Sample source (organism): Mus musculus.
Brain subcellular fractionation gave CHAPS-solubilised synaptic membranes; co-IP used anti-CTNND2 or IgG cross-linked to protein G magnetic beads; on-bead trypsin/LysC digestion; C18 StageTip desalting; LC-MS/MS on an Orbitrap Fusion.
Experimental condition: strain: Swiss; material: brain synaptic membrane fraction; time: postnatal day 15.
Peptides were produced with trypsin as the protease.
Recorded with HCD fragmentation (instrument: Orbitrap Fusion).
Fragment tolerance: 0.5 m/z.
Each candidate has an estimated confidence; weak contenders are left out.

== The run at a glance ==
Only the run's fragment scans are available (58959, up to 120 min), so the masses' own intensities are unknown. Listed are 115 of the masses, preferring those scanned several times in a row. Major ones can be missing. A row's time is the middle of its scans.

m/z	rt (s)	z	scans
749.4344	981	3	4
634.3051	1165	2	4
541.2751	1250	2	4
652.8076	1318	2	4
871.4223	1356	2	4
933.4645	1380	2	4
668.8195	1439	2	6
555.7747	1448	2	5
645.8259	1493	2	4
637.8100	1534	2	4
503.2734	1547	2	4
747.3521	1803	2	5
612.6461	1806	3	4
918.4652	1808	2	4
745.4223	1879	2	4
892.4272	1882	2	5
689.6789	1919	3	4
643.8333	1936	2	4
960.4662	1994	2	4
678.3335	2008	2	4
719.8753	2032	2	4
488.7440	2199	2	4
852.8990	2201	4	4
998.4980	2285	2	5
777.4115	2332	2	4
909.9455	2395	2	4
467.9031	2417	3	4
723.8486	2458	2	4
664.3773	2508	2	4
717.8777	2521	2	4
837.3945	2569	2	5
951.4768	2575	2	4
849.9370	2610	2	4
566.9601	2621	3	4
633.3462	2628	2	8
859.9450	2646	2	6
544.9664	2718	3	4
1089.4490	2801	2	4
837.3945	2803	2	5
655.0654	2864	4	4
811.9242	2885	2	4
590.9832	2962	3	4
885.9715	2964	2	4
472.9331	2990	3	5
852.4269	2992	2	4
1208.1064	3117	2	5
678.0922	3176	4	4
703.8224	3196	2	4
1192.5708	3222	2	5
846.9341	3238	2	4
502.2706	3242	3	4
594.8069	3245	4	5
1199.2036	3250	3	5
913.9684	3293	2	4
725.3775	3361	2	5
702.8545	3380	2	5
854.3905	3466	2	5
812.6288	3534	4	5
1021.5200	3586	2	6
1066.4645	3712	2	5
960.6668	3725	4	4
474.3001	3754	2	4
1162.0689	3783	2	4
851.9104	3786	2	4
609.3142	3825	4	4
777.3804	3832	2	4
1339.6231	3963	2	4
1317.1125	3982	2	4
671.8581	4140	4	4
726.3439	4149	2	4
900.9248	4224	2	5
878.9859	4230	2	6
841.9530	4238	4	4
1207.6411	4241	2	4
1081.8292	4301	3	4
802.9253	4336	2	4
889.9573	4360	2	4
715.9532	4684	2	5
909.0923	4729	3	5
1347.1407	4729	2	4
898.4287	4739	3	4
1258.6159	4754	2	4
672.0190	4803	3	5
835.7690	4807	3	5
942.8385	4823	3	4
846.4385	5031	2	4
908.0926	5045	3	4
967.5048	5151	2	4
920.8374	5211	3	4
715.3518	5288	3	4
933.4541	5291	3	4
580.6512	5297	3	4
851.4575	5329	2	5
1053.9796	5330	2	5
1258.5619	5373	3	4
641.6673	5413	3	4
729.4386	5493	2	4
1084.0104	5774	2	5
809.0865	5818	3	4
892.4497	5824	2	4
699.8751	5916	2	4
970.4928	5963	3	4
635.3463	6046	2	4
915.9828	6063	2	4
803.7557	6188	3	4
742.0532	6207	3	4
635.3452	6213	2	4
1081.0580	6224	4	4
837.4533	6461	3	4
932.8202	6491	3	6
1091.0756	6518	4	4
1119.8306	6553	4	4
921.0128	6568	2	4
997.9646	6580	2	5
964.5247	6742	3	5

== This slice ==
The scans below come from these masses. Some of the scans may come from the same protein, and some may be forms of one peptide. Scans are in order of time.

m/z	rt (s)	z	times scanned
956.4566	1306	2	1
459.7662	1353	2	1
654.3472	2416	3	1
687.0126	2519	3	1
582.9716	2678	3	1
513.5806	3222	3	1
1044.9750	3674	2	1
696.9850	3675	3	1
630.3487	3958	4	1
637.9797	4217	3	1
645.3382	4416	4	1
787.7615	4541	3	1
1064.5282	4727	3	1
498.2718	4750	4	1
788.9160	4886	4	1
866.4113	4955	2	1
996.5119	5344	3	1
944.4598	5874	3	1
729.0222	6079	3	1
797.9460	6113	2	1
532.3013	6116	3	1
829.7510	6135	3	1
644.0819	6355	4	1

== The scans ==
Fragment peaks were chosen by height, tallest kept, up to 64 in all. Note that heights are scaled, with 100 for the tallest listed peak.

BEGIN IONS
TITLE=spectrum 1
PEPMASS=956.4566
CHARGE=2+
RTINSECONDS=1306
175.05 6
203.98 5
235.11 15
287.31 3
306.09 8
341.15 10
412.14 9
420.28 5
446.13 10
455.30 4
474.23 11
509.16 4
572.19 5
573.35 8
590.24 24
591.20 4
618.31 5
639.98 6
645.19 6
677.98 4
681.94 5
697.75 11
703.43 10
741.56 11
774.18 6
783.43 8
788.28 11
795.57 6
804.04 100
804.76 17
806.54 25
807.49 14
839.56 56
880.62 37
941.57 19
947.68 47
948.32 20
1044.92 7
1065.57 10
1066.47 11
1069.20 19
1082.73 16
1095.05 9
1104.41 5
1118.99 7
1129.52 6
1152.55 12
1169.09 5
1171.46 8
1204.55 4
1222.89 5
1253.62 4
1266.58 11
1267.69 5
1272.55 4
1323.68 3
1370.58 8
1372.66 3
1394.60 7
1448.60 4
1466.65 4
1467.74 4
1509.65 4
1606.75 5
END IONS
Ions assigned: y(1) = 175.05; y(4) = 446.13; y(6) = 590.24; y(7) = 703.43; y(11) = 1065.57; y(12) = 1152.55; y(13) = 1266.58; y(14) = 1394.60; y(14)^2 = 697.75; y(15) = 1509.65; y(16) = 1606.75; y(16)^2 = 804.04; y(17)^2 = 839.56; b(2) = 235.11; b(3) = 306.09; b(15) = 1466.65; y(6)-H2O = 572.19; y(6)-NH3 = 573.35; b(15)-H2O = 1448.60; a(6) = 618.31; prec-H2O^2 = 947.68; prec-NH3^2 = 948.32; y(6) 13C = 591.20; y(13) 13C = 1267.69; b(15) 13C = 1467.74
Best hit: YAAPDKNSSSSTIGSPSSR
Certainty: 0.99
From: Vacuolar protein sorting 13D (Vps13d, B1ART2)

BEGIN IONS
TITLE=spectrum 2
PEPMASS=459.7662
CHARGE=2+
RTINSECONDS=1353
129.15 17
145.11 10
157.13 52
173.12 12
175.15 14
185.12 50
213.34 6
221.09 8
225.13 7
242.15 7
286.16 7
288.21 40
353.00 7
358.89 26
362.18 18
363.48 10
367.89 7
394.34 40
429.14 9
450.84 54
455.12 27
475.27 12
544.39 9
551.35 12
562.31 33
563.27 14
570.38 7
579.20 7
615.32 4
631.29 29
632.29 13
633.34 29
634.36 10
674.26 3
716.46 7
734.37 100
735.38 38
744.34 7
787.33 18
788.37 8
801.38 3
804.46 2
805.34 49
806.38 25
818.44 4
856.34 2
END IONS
Ions assigned: y(4) = 362.18; y(5) = 475.27; y(6) = 562.31; y(7) = 633.34; y(8) = 734.37; y(8)^2 = 367.89; y(9) = 805.34; b(2) = 185.12; b(3) = 286.16; y(1)-H2O = 129.15; y(7)-H2O = 615.32; y(8)-H2O = 716.46; y(8)-H2O^2 = 358.89; y(9)-H2O = 787.33; y(9)-H2O^2 = 394.34; a(2) = 157.13; a(9) = 744.34; prec-H2O^2 = 450.84; y(6) 13C = 563.27; y(7) 13C = 634.36; y(8) 13C = 735.38; y(9) 13C = 806.38
Best hit: IATASIGGTK
Certainty: 0.99
From: Vacuolar protein sorting 13D (Vps13d, B1ART2)

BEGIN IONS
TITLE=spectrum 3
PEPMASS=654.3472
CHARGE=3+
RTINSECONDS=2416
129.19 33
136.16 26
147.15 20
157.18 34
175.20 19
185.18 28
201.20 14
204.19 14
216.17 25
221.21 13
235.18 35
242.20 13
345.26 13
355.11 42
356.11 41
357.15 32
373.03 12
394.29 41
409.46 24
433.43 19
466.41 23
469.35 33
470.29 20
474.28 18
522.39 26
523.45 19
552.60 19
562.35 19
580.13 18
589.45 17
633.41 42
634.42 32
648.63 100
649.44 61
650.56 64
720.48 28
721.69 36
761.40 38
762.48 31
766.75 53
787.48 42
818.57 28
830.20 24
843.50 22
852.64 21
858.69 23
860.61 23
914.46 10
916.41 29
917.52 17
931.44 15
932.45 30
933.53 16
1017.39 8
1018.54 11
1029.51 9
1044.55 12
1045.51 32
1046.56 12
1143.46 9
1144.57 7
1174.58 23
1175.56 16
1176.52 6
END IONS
Ions assigned: y(1) = 175.20; y(4) = 522.39; y(5) = 650.56; y(6) = 787.48; y(6)^2 = 394.29; y(7) = 916.41; y(8) = 1029.51; y(9) = 1143.46; y(15)^2 = 852.64; b(3) = 345.26; b(8) = 818.57; b(9) = 932.45; b(10) = 1045.51; b(11) = 1174.58; b(13)^2 = 720.48; b(15)^2 = 858.69; y(1)-H2O = 157.18; b(9)-H2O = 914.46; prec-H2O^3 = 648.63; immonium Y = 136.16; y(7) 13C = 917.52; b(9) 13C = 933.53; b(10) 13C = 1046.56; y(9) 13C = 1144.57; b(11) 13C = 1175.56
Best hit: TRSTASLTNLEHQIYAR
Certainty: 0.99
From: Vacuolar protein sorting 13D (Vps13d, B1ART2)

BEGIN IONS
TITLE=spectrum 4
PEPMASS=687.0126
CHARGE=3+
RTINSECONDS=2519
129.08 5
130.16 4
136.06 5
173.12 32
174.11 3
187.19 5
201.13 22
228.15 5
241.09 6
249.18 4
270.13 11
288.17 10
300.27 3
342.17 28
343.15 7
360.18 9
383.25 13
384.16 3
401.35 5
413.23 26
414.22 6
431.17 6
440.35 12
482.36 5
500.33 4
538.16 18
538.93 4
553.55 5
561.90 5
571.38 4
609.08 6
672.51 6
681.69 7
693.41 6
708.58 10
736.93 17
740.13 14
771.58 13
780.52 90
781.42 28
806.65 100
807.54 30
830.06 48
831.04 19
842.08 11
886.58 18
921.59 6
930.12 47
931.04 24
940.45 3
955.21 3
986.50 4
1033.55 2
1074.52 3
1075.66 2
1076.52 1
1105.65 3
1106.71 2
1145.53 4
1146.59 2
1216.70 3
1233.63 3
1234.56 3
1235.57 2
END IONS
Ions assigned: y(4) = 440.35; y(5) = 571.38; y(6) = 672.51; y(9) = 940.45; y(13)^2 = 693.41; y(14)^2 = 736.93; y(15)^2 = 780.52; y(16)^2 = 830.06; y(17)^2 = 886.58; y(18)^2 = 930.12; b(2) = 201.13; b(3) = 288.17; b(4) = 401.35; b(5) = 500.33; b(12) = 1233.63; y(15)-H2O^2 = 771.58; b(3)-H2O = 270.13; b(4)-H2O = 383.25; b(5)-H2O = 482.36; a(2) = 173.12; b(4)-H2O 13C = 384.16
Best hit: SLSLVSSSSRDNPGTMPAPR
Certainty: 0.99
From: Vacuolar protein sorting 13D (Vps13d, B1ART2)

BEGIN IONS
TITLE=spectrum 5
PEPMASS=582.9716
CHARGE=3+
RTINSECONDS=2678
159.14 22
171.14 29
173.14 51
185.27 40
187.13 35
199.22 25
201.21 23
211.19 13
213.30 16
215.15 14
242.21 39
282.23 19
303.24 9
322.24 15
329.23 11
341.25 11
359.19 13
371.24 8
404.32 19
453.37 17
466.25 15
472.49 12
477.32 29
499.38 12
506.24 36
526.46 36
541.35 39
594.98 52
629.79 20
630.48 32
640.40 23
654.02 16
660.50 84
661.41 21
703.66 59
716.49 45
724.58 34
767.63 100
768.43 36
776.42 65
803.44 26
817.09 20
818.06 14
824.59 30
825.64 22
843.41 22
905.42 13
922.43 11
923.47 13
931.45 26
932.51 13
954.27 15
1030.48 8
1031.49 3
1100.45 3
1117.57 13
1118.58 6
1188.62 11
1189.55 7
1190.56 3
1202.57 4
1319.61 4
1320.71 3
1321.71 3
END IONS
Ions assigned: y(2) = 303.24; y(3) = 404.32; y(4) = 541.35; y(5) = 640.40; y(6) = 803.44; y(7) = 931.45; y(7)^2 = 466.25; y(8) = 1030.48; y(9) = 1117.57; y(10) = 1188.62; y(10)^2 = 594.98; y(11) = 1319.61; y(11)^2 = 660.50; y(12)^2 = 724.58; y(14)^2 = 824.59; b(2) = 187.13; b(6) = 630.48; b(7)^2 = 359.19; b(3)-H2O = 282.23; a(2) = 159.14; y(7) 13C = 932.51; y(8) 13C = 1031.49; y(9) 13C = 1118.58; y(10) 13C = 1189.55; y(11) 13C = 1320.71
Best hit: VSLQMASVQYVHTQR
Certainty: 0.99
From: Vacuolar protein sorting 13D (Vps13d, B1ART2)

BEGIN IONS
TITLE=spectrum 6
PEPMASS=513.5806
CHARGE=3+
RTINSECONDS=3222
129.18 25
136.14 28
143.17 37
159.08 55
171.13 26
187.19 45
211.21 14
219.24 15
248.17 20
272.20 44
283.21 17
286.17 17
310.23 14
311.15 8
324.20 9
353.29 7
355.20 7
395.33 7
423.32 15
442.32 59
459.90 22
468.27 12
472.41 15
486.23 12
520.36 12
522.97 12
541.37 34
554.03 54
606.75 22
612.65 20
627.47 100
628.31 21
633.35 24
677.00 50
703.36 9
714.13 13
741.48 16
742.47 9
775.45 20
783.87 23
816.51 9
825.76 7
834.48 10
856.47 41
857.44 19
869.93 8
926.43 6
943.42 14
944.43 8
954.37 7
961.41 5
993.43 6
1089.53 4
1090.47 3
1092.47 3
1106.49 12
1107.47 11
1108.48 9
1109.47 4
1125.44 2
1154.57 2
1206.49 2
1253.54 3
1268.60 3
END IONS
Ions assigned: y(7) = 943.42; y(7)^2 = 472.41; y(8) = 1106.49; y(8)^2 = 554.03; y(9) = 1253.54; y(9)^2 = 627.47; y(10)^2 = 677.00; b(2) = 187.19; b(3) = 286.17; y(1)-H2O = 129.18; y(7)-NH3 = 926.43; y(8)-NH3 = 1089.53; y(11)-H2O^2 = 703.36; a(2) = 159.08; immonium Y = 136.14; y(7) 13C = 944.43; y(8)-NH3 13C = 1090.47
Best hit: DAVFYTDRYFNK
Certainty: 0.90
From: Vacuolar protein sorting 13D (Vps13d, B1ART2)

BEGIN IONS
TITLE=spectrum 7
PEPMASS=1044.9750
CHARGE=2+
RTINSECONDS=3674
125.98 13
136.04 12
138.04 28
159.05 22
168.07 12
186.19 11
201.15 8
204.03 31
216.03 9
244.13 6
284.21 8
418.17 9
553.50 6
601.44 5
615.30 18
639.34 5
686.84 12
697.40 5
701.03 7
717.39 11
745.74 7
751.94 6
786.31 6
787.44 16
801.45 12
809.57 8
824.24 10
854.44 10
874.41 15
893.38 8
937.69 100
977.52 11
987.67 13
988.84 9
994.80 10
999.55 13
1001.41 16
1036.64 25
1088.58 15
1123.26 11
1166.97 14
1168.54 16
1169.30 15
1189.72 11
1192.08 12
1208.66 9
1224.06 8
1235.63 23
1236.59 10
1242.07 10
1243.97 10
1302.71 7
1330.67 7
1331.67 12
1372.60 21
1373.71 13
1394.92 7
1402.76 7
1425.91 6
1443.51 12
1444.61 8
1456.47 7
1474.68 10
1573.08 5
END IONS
Ions assigned: y(4) = 615.30; y(6) = 787.44; y(7) = 874.41; y(8) = 987.67; y(9) = 1088.58; y(10) = 1235.63; y(11) = 1372.60; y(11)^2 = 686.84; y(12) = 1443.51; y(16)^2 = 937.69; y(17)^2 = 994.80; b(2) = 216.03; b(7) = 717.39; b(8) = 854.44; b(9) = 1001.41; b(12) = 1302.71; b(14) = 1474.68; a(13) = 1331.67; immonium Y = 136.04; y(8) 13C = 988.84; y(10) 13C = 1236.59; y(11) 13C = 1373.71; y(12) 13C = 1444.61
Best hit: TNPEGFAHFTLSGDYYNR
Certainty: 0.99
From: Vacuolar protein sorting 13D (Vps13d, B1ART2)

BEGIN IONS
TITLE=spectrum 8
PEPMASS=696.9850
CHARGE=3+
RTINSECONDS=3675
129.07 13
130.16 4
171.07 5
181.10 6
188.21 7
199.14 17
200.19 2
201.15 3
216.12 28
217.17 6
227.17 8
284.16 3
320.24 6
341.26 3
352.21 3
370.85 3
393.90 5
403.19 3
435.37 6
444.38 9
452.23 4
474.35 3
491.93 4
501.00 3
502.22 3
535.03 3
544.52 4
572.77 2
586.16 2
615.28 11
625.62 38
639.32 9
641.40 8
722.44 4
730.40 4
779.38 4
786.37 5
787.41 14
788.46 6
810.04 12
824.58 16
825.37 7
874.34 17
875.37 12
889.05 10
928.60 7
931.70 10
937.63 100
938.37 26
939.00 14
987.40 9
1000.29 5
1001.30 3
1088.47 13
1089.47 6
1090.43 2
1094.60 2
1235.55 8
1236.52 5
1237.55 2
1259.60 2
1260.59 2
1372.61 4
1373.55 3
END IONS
The same neutral mass as scan 7, at another charge and at about the same time. Recurring here: scan 7's y(4), y(6), y(7), y(8), y(9), y(10), y(11) and y(16)^2.
Ions assigned: y(3) = 452.23; y(4) = 615.28; y(5) = 730.40; y(6) = 787.41; y(7) = 874.34; y(8) = 987.40; y(9) = 1088.47; y(10) = 1235.55; y(11) = 1372.61; y(12)^2 = 722.44; y(14)^2 = 824.58; y(15)^2 = 889.05; y(16)^2 = 937.63; y(16)^3 = 625.62; b(2) = 216.12; b(2)-NH3 = 199.14; y(6) 13C = 788.46; y(7) 13C = 875.37; y(9) 13C = 1089.47; y(10) 13C = 1236.52; y(11) 13C = 1373.55
Best hit: TNPEGFAHFTLSGDYYNR
Certainty: 0.99
From: Vacuolar protein sorting 13D (Vps13d, B1ART2)

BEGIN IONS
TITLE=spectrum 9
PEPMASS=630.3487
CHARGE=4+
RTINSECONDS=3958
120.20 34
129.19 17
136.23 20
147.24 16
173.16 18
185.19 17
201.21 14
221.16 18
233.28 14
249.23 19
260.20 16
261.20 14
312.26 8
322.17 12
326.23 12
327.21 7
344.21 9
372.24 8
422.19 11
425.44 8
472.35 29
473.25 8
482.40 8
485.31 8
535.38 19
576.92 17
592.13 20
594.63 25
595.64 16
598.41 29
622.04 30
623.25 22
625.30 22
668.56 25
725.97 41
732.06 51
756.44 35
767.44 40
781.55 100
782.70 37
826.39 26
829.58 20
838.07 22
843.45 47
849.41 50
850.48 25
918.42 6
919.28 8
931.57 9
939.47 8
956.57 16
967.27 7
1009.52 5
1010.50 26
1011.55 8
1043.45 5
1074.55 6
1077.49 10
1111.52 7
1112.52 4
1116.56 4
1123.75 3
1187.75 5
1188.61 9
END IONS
Ions assigned: y(1) = 147.24; y(2) = 260.20; y(4) = 472.35; y(7) = 756.44; y(8) = 843.45; y(8)^2 = 422.19; y(9) = 956.57; b(7) = 849.41; b(7)^2 = 425.44; b(9) = 1074.55; b(13)^2 = 732.06; b(14)^2 = 781.55; b(15)^2 = 838.07; b(18)^2 = 967.27; y(9)-NH3 = 939.47; a(8) = 918.42; a(1) or y(1)-H2O = 129.19; y(4) 13C = 473.25; b(7) 13C = 850.48
Best hit: RLIYTSDPKYPGAVLSGNLPDLK as its M+1 isotope
Certainty: 0.99
From: Vacuolar protein sorting 13D (Vps13d, B1ART2)

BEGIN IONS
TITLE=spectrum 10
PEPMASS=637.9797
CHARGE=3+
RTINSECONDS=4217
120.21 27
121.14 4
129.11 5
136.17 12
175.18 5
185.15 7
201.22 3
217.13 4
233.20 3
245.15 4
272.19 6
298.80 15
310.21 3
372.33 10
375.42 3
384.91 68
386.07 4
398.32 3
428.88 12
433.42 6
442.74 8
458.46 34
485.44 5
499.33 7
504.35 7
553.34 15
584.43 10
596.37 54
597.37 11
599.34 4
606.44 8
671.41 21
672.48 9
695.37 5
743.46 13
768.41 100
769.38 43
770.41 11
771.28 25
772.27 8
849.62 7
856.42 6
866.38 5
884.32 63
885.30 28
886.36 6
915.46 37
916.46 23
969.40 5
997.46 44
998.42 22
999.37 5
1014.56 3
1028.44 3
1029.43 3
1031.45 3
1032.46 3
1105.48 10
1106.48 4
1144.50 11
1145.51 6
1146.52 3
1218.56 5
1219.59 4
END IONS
Ions assigned: y(1) = 175.18; y(4) = 584.43; y(5) = 671.41; y(6) = 768.41; y(6)^2 = 384.91; y(7) = 915.46; y(7)^2 = 458.46; y(8) = 1028.44; b(6) = 599.34; b(8) = 771.28; b(9) = 884.32; b(9)^2 = 442.74; b(10) = 997.46; b(10)^2 = 499.33; b(11) = 1144.50; b(9)-H2O = 866.38; immonium F = 120.21; immonium Y = 136.17; y(5) 13C = 672.48; y(6) 13C = 769.38; b(8) 13C = 772.27; b(9) 13C = 885.30; y(7) 13C = 916.46; b(10) 13C = 998.42; b(11) 13C = 1145.51
Best hit: ASEHSSGDLIFPSYFVR
Certainty: 0.98
From: Vacuolar protein sorting 13D (Vps13d, B1ART2)

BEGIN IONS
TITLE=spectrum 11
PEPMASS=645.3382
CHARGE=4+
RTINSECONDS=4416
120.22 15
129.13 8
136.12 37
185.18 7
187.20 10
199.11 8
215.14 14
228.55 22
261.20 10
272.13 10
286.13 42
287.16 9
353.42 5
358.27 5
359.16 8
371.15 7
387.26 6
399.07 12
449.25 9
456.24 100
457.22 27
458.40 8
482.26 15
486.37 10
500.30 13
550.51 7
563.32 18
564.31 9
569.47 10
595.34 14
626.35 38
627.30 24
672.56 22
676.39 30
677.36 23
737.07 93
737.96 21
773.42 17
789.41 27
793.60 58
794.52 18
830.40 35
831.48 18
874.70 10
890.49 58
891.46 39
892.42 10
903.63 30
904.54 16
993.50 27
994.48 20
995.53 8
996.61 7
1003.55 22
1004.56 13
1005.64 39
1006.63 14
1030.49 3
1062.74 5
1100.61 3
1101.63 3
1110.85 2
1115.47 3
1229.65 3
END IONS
Ions assigned: y(2) = 272.13; y(3) = 359.16; y(4) = 456.24; y(4)^2 = 228.55; y(5) = 569.47; y(6) = 626.35; y(7) = 773.42; y(7)^2 = 387.26; y(8) = 830.40; y(9) = 993.50; b(8)^2 = 486.37; b(9) = 1100.61; b(10) = 1229.65; b(11)^2 = 672.56; b(12)^2 = 737.07; b(13)^2 = 793.60; b(15)^2 = 903.63; b(17)^2 = 1005.64; b(19)^2 = 1110.85; b(5)-NH3 = 595.34; b(19)-H2O^2 = 1101.63; a(3) = 358.27; immonium F = 120.22; immonium Y = 136.12; y(4) 13C = 457.22; y(8) 13C = 831.48; y(9) 13C = 994.48
Best hit: KTREPFVLEENEIYGFGLPSPR
Certainty: 0.99
From: Vacuolar protein sorting 13D (Vps13d, B1ART2)

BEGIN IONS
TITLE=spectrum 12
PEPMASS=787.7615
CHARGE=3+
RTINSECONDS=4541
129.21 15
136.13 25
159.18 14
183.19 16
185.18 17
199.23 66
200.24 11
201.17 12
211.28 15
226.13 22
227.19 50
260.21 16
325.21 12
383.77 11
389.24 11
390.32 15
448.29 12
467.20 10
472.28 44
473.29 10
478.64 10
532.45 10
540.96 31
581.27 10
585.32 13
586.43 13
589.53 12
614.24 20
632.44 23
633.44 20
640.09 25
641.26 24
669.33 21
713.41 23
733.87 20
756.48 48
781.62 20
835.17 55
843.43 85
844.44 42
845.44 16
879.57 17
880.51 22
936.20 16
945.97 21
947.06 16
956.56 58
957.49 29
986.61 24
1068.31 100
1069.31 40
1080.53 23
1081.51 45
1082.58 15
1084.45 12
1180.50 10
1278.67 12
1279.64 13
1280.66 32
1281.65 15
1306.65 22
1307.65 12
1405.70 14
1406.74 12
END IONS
Ions assigned: y(2) = 260.21; y(4) = 472.28; y(5) = 585.32; y(7) = 756.48; y(8) = 843.43; y(9) = 956.56; y(13) = 1280.66; y(16)^2 = 835.17; y(18)^2 = 936.20; y(19)^2 = 986.61; y(20)^2 = 1068.31; b(2) = 227.19; b(3) = 390.32; b(9) = 1081.51; b(12) = 1306.65; b(13) = 1405.70; b(18)^2 = 945.97; y(14)-H2O^2 = 713.41; a(2) = 199.23; immonium Y = 136.13; y(8) 13C = 844.44; y(9) 13C = 957.49; b(9) 13C = 1082.58; y(13) 13C = 1281.65; b(12) 13C = 1307.65; b(13) 13C = 1406.74
Best hit: LIYTSDPKYPGAVLSGNLPDLK
Certainty: 0.99
From: Vacuolar protein sorting 13D (Vps13d, B1ART2)

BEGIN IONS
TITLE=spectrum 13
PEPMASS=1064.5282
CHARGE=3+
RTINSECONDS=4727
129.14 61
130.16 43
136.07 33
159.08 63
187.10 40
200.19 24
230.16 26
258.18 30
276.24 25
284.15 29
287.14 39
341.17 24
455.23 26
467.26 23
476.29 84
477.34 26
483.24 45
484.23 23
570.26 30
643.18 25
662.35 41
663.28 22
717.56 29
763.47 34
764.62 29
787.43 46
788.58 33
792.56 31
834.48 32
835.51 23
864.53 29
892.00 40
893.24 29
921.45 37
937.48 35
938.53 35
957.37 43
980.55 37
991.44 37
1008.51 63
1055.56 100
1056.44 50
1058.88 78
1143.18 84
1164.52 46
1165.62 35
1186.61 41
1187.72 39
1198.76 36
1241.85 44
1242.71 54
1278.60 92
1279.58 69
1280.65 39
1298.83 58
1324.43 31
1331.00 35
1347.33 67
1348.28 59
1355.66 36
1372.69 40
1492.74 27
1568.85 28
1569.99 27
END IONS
Ions assigned: y(2) = 276.24; y(4) = 476.29; y(6) = 662.35; y(7) = 763.47; y(8) = 834.48; y(9) = 921.45; y(11) = 1164.52; y(12) = 1278.60; y(14) = 1492.74; y(26)^2 = 1355.66; b(2) = 200.19; b(3) = 287.14; b(5) = 483.24; b(6) = 570.26; b(10) = 937.48; b(11) = 1008.51; b(19)^2 = 957.37; y(1)-H2O = 129.14; y(2)-H2O = 258.18; b(11)-NH3 = 991.44; b(18)-H2O^2 = 892.00; a(5) = 455.23; prec-H2O^3 = 1058.88; y(4) 13C = 477.34; y(6) 13C = 663.28; y(11) 13C = 1165.62; y(12) 13C = 1279.58
Best hit: AQSPVSGPNVAFQTDVTTLNDQSATSVSLEK
Certainty: 0.99
From: Vacuolar protein sorting 13D (Vps13d, B1ART2)

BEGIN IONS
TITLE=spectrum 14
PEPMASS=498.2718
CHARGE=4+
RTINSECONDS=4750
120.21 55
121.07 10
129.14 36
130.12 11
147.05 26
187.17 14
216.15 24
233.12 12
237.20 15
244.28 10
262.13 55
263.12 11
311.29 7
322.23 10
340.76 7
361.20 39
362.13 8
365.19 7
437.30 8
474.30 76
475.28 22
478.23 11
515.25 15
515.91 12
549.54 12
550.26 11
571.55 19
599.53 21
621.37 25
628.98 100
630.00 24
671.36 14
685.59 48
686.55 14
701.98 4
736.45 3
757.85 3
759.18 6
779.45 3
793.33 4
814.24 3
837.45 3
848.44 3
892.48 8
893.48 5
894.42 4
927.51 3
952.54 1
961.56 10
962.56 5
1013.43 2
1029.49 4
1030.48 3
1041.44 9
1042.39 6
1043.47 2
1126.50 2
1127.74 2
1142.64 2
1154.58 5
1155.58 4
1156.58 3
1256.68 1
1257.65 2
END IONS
Ions assigned: y(1) = 147.05; y(2) = 262.13; y(3) = 361.20; y(4) = 474.30; y(5) = 621.37; y(5)^2 = 311.29; y(7) = 848.44; y(8) = 961.56; y(9)^2 = 550.26; y(10)^2 = 599.53; b(2) = 216.15; b(4) = 478.23; b(6)^2 = 340.76; b(7) = 793.33; b(8) = 892.48; b(9) = 1029.49; b(9)^2 = 515.25; b(10) = 1142.64; b(11) = 1256.68; b(11)^2 = 628.98; b(12)^2 = 685.59; b(13)^2 = 759.18; y(1)-H2O = 129.14; immonium F = 120.21; y(3) 13C = 362.13; y(4) 13C = 475.28; b(8) 13C = 893.48; y(8) 13C = 962.56; b(9) 13C = 1030.48
Best hit: SKFDDSLVHINIFLVDK
Certainty: 0.99
From: Vacuolar protein sorting 13D (Vps13d, B1ART2)

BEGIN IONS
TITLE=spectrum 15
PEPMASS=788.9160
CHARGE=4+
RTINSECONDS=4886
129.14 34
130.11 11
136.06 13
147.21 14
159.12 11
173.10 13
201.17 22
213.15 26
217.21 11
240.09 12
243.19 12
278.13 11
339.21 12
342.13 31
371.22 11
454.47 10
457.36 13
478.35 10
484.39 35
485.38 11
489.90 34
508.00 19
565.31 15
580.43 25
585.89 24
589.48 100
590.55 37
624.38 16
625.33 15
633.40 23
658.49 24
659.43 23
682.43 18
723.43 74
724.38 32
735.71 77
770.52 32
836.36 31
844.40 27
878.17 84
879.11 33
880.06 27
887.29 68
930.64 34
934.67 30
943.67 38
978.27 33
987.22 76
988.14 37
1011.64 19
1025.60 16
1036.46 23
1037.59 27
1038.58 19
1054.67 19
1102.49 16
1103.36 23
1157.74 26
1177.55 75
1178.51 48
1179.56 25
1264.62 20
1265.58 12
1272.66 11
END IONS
Ions assigned: y(1) = 147.21; y(2) = 278.13; y(4) = 478.35; y(5) = 565.31; y(7) = 723.43; y(8) = 836.36; y(11) = 1177.55; y(11)^2 = 589.48; y(12) = 1264.62; y(18)^2 = 978.27; b(2) = 243.19; b(3) = 371.22; b(4) = 484.39; b(15)^2 = 887.29; b(16)^2 = 943.67; b(17)^2 = 987.22; b(17)^3 = 658.49; b(20)^2 = 1157.74; y(1)-H2O = 129.14; b(15)-H2O^2 = 878.17; b(16)-H2O^2 = 934.67; b(4) 13C = 485.38; y(7) 13C = 724.38; y(11) 13C = 1178.51; y(12) 13C = 1265.58
Best hit: LEKIPIERESELTFSLSPDELGTSSIMK as its M+3 isotope
Certainty: 0.99
From: Vacuolar protein sorting 13D (Vps13d, B1ART2)

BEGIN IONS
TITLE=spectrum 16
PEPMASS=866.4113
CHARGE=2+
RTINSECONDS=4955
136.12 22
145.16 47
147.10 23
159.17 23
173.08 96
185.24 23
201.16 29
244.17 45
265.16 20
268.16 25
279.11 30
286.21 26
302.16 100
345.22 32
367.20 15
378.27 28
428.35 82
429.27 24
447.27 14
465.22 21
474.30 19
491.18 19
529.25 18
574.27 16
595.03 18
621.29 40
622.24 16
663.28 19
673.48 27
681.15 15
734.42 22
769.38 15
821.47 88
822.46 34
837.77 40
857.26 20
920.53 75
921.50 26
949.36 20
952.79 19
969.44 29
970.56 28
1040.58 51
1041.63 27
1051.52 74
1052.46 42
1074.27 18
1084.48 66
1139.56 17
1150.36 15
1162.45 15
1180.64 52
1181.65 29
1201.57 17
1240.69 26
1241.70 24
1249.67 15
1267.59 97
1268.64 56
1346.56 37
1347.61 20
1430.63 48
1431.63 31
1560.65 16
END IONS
Ions assigned: y(1) = 147.10; y(2) = 244.17; y(3) = 345.22; y(4) = 474.30; y(5) = 621.29; y(6) = 734.42; y(7) = 821.47; y(8) = 920.53; y(9) = 1051.52; y(10) = 1180.64; y(11) = 1267.59; y(12) = 1430.63; b(2) = 173.08; b(3) = 302.16; b(4) = 465.22; b(6) = 681.15; y(11)-H2O = 1249.67; b(4)-H2O = 447.27; b(6)-H2O = 663.28; a(2) = 145.16; prec-H2O^2 = 857.26; immonium Y = 136.12; y(5) 13C = 622.24; y(7) 13C = 822.46; y(8) 13C = 921.50; y(9) 13C = 1052.46; y(10) 13C = 1181.65; y(11) 13C = 1268.64; y(12) 13C = 1431.63
Best hit: TAEYSEMVSLFETPK
Certainty: 0.99
From: Vacuolar protein sorting 13D (Vps13d, B1ART2)

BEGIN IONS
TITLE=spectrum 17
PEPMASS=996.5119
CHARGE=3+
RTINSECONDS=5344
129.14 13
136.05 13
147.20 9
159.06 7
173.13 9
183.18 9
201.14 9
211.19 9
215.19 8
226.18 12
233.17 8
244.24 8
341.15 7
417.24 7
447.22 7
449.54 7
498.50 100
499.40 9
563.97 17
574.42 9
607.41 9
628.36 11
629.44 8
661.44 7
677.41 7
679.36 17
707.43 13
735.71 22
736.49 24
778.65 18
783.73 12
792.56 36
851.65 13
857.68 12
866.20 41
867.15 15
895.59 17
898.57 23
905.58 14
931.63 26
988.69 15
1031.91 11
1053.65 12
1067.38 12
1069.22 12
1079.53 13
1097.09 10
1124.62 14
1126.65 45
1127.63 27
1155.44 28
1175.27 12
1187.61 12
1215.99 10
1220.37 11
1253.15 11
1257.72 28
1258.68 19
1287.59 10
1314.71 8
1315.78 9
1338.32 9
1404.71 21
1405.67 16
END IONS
Ions assigned: y(1) = 147.20; y(6) = 574.42; y(10) = 898.57; y(11)^2 = 498.50; y(12) = 1126.65; y(12)^2 = 563.97; y(13) = 1257.72; y(14) = 1404.71; y(23)^2 = 1155.44; b(2) = 233.17; b(6) = 679.36; b(13)^2 = 707.43; b(15)^2 = 792.56; b(16)^2 = 866.20; b(17)^2 = 931.63; y(1)-H2O = 129.14; b(2)-H2O = 215.19; b(4)-H2O = 417.24; y(12) 13C = 1127.63; y(13) 13C = 1258.68; y(14) 13C = 1405.67
Best hit: MTTTEDPKGPQVQGLFMMPPAGVGLGSLK
Certainty: 0.90
From: Vacuolar protein sorting 13D (Vps13d, B1ART2)

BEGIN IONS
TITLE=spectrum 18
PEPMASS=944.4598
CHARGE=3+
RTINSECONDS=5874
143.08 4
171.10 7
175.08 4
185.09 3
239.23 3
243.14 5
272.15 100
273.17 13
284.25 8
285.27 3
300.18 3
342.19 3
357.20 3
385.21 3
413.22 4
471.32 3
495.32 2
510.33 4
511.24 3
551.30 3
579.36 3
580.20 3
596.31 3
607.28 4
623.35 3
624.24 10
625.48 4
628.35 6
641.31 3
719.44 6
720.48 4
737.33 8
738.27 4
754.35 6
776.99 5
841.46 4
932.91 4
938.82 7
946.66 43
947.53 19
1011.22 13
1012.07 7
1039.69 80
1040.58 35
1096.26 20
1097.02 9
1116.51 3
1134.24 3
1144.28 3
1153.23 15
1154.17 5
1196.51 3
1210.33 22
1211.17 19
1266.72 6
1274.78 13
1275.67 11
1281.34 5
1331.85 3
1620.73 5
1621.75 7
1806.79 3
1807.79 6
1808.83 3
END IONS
Ions assigned: y(1) = 175.08; y(2) = 272.15; y(5) = 628.35; y(11)^2 = 719.44; y(12)^2 = 776.99; y(13)^2 = 841.46; y(15)^2 = 946.66; y(16)^2 = 1011.22; y(17)^2 = 1039.69; y(18)^2 = 1096.26; y(19)^2 = 1153.23; y(20)^2 = 1210.33; y(21)^2 = 1274.78; b(2) = 171.10; b(3) = 284.25; b(4) = 413.22; b(6) = 641.31; b(7) = 754.35; b(5)-NH3 = 510.33; b(6)-H2O = 623.35; b(6)-NH3 = 624.24; b(7)-NH3 = 737.33; a(2) = 143.08; a(4) = 385.21; b(7)-NH3 13C = 738.27
Best hit: GLLENNLGEPIEDFMRPYDLQDPR
Certainty: 0.99
From: Vacuolar protein sorting 13D (Vps13d, B1ART2)

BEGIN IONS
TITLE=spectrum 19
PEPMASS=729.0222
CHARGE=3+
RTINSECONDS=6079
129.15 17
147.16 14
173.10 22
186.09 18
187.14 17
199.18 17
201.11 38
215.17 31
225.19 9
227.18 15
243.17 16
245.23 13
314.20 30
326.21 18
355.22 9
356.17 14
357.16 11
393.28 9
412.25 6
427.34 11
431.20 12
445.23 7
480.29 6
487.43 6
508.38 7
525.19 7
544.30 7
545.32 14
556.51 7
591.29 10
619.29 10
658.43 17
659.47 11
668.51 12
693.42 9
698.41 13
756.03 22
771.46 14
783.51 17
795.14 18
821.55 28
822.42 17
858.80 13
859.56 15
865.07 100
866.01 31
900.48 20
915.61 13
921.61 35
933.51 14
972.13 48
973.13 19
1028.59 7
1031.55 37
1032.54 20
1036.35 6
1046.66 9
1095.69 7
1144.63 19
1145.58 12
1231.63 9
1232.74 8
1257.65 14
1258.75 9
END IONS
Ions assigned: y(1) = 147.16; y(11)^2 = 698.41; y(12)^2 = 756.03; y(13)^2 = 821.55; y(14)^2 = 865.07; y(15)^2 = 921.61; y(16)^2 = 972.13; y(17)^2 = 1028.59; b(2) = 243.17; b(5) = 544.30; y(1)-H2O = 129.15; b(2)-H2O = 225.19; b(3)-H2O = 326.21; a(2) = 215.17
Best hit: ELTLSMDELEENFRSMLK
Certainty: 0.99
From: Vacuolar protein sorting 13D (Vps13d, B1ART2)

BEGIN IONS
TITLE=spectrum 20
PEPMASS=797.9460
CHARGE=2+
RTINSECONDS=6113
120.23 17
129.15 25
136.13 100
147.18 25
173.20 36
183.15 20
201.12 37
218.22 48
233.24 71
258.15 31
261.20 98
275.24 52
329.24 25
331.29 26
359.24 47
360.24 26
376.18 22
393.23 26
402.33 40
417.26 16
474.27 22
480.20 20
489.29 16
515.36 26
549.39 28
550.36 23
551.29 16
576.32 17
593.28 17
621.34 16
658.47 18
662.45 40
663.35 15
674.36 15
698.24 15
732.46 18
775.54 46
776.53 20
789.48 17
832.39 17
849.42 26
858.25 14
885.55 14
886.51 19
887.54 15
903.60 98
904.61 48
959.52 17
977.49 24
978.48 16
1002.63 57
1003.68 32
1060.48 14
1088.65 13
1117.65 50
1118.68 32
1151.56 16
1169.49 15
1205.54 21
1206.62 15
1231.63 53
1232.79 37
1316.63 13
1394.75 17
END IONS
Ions assigned: y(1) = 147.18; y(2) = 218.22; y(3) = 331.29; y(4) = 402.33; y(5) = 515.36; y(6) = 662.45; y(7) = 775.54; y(8) = 903.60; y(9) = 1002.63; y(10) = 1117.65; y(11) = 1231.63; y(12) = 1394.75; b(2) = 201.12; b(5) = 593.28; y(1)-H2O = 129.15; y(8)-H2O = 885.55; y(13)-H2O^2 = 732.46; b(2)-H2O = 183.15; b(5)-NH3 = 576.32; b(6)-H2O = 674.36; a(2) = 173.20; immonium F = 120.23; immonium Y = 136.13; y(6) 13C = 663.35; y(7) 13C = 776.53; y(8) 13C = 904.61; y(9) 13C = 1003.68; y(10) 13C = 1118.68; y(11) 13C = 1232.79
Best hit: LSYNDVQLFLAIAK
Certainty: 0.99
From: Vacuolar protein sorting 13D (Vps13d, B1ART2)

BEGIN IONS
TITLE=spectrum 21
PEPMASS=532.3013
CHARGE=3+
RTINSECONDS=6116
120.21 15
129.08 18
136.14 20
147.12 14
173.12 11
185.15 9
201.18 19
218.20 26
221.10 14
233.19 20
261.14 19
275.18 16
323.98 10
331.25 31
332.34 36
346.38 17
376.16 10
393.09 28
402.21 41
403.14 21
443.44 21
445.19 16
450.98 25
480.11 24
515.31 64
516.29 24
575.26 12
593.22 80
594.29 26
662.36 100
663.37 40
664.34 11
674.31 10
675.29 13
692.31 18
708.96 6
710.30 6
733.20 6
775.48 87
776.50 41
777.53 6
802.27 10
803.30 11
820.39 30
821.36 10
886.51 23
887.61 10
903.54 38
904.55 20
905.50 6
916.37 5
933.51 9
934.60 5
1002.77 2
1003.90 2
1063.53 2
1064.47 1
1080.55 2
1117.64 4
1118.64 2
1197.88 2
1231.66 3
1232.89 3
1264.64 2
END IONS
The same neutral mass as scan 20, at another charge and at about the same time. The peaks in common include that scan's y(4), y(5), y(6), y(7), y(8), y(9), y(10) and y(11).
Ions assigned: y(1) = 147.12; y(2) = 218.20; y(3) = 331.25; y(4) = 402.21; y(5) = 515.31; y(6) = 662.36; y(7) = 775.48; y(8) = 903.54; y(9) = 1002.77; y(10) = 1117.64; y(11) = 1231.66; b(2) = 201.18; b(5) = 593.22; b(6) = 692.31; b(7) = 820.39; b(8) = 933.51; b(9) = 1080.55; b(11) = 1264.64; y(1)-H2O = 129.08; y(8)-NH3 = 886.51; b(5)-H2O = 575.26; b(6)-H2O = 674.31; b(6)-NH3 = 675.29; b(7)-NH3 = 803.30; b(8)-NH3 = 916.37; b(9)-NH3 = 1063.53; a(2) = 173.12; immonium Y = 136.14; y(5) 13C = 516.29; b(5) 13C = 594.29; y(6) 13C = 663.37; y(7) 13C = 776.50; b(7) 13C = 821.36; y(8)-NH3 13C = 887.61; y(8) 13C = 904.55; b(8) 13C = 934.60; y(9) 13C = 1003.90; b(9)-NH3 13C = 1064.47; y(10) 13C = 1118.64
Best hit: LSYNDVQLFLAIAK
Certainty: 0.99
From: Vacuolar protein sorting 13D (Vps13d, B1ART2)

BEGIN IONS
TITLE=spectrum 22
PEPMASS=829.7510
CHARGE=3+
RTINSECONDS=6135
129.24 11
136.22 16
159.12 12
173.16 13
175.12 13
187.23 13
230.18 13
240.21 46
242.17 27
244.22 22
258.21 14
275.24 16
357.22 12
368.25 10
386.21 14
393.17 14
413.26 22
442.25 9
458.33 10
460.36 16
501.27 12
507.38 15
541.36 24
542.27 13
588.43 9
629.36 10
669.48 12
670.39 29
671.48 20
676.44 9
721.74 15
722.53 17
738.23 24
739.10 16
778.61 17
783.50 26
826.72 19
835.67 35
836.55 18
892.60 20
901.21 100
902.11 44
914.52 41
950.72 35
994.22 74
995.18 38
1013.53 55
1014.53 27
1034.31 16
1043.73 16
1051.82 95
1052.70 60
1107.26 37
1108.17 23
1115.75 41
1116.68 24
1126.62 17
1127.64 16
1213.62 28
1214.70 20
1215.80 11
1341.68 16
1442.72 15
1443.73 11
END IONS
Ions assigned: y(1) = 175.12; y(3) = 413.26; y(4) = 541.36; y(5) = 670.39; y(6) = 783.50; y(7) = 914.52; y(8) = 1013.53; y(8)^2 = 507.38; y(9) = 1126.62; y(10) = 1213.62; y(11) = 1341.68; y(12) = 1442.72; y(14)^2 = 835.67; y(15)^2 = 901.21; y(16)^2 = 950.72; y(17)^2 = 994.22; y(18)^2 = 1051.82; y(19)^2 = 1115.75; b(3) = 258.21; b(4) = 386.21; b(5) = 501.27; b(6) = 588.43; b(3)-H2O = 240.21; b(4)-H2O = 368.25; a(3) = 230.18; b(14)^2 or y(19)-H2O^3 = 738.23; y(13)^2 or b(15)-H2O^2 = 778.61; y(8) 13C = 1014.53; y(10) 13C = 1214.70; y(12) 13C = 1443.73
Best hit: GSLQDSVMNLTQSIVMLEQHTR
Certainty: 0.99
From: Vacuolar protein sorting 13D (Vps13d, B1ART2)

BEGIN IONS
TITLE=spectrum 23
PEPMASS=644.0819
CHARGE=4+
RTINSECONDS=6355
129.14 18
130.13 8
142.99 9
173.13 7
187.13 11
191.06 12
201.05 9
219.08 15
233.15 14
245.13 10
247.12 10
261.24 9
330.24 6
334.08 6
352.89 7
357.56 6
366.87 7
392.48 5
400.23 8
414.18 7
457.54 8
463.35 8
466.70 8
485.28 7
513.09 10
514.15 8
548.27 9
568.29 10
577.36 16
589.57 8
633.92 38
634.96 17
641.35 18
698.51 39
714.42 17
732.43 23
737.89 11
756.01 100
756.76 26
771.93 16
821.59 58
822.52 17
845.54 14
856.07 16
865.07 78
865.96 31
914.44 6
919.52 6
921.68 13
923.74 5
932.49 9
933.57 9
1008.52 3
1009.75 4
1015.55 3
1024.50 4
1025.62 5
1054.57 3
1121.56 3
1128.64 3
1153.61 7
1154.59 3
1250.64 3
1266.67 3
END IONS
Against scan 19, this peptide measures about 388.25 Da heavier. Shared peaks include that scan's y(11)^2, y(12)^2, y(13)^2, y(14)^2 and y(15)^2. Moved by the same mass: that scan's b(5) to 932.49 (b(8) here).
Ions assigned: y(8) = 1024.50; y(8)^2 = 513.09; y(9) = 1153.61; y(10) = 1266.67; y(10)^2 = 633.92; y(11)^2 = 698.51; y(12)^2 = 756.01; y(13)^2 = 821.59; y(13)^3 = 548.27; y(14)^2 = 865.07; y(15)^2 = 921.68; y(19)^3 = 771.93; b(2) = 261.24; b(6) = 732.43; b(6)^2 = 366.87; b(7) = 845.54; b(8) = 932.49; b(8)^2 = 466.70; y(1)-H2O = 129.14; y(14)-H2O^2 = 856.07; b(6)-H2O = 714.42; b(8)-H2O = 914.44; a(2) = 233.15; y(9)^2 or y(14)^3 = 577.36; y(9) 13C = 1154.59
Best hit: FLKELTLSMDELEENFRSMLK
Certainty: 0.99
From: Vacuolar protein sorting 13D (Vps13d, B1ART2)

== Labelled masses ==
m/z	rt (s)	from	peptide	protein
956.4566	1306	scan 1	YAAPDKNSSSSTIGSPSSR	Vps13d
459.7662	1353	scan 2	IATASIGGTK	Vps13d
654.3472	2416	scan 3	TRSTASLTNLEHQIYAR	Vps13d
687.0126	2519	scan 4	SLSLVSSSSRDNPGTMPAPR	Vps13d
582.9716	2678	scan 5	VSLQMASVQYVHTQR	Vps13d
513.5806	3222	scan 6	DAVFYTDRYFNK	Vps13d
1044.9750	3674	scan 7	TNPEGFAHFTLSGDYYNR	Vps13d
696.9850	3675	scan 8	TNPEGFAHFTLSGDYYNR	Vps13d
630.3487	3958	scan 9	RLIYTSDPKYPGAVLSGNLPDLK as its M+1 isotope	Vps13d
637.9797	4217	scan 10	ASEHSSGDLIFPSYFVR	Vps13d
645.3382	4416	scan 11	KTREPFVLEENEIYGFGLPSPR	Vps13d
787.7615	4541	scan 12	LIYTSDPKYPGAVLSGNLPDLK	Vps13d
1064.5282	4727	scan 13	AQSPVSGPNVAFQTDVTTLNDQSATSVSLEK	Vps13d
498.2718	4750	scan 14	SKFDDSLVHINIFLVDK	Vps13d
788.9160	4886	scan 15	LEKIPIERESELTFSLSPDELGTSSIMK as its M+3 isotope	Vps13d
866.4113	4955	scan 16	TAEYSEMVSLFETPK	Vps13d
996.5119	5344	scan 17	MTTTEDPKGPQVQGLFMMPPAGVGLGSLK	Vps13d
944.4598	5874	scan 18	GLLENNLGEPIEDFMRPYDLQDPR	Vps13d
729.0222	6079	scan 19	ELTLSMDELEENFRSMLK	Vps13d
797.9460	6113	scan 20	LSYNDVQLFLAIAK	Vps13d
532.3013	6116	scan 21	LSYNDVQLFLAIAK	Vps13d
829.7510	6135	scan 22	GSLQDSVMNLTQSIVMLEQHTR	Vps13d
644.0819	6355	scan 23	FLKELTLSMDELEENFRSMLK	Vps13d

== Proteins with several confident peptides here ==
- Scans 1, 2, 3, 4, 5, 6, 7, 8, 9, 10, 11, 12, 13, 14, 15, 16, 17, 18, 19, 20, 21, 22 and 23: 21 peptides of Vacuolar protein sorting 13D (Vps13d, B1ART2). These scans cover residues 349-360, 862-884, 926-947, 1041-1071, 1194-1203, 1300-1320, 1334-1370, 1498-1525, 1779-1795, 1968-1982, 2092-2120, 2179-2195, 2250-2273, 2578-2591, 2682-2701, 2743-2760, 2860-2876 and 2997-3015 of its 4390 residues.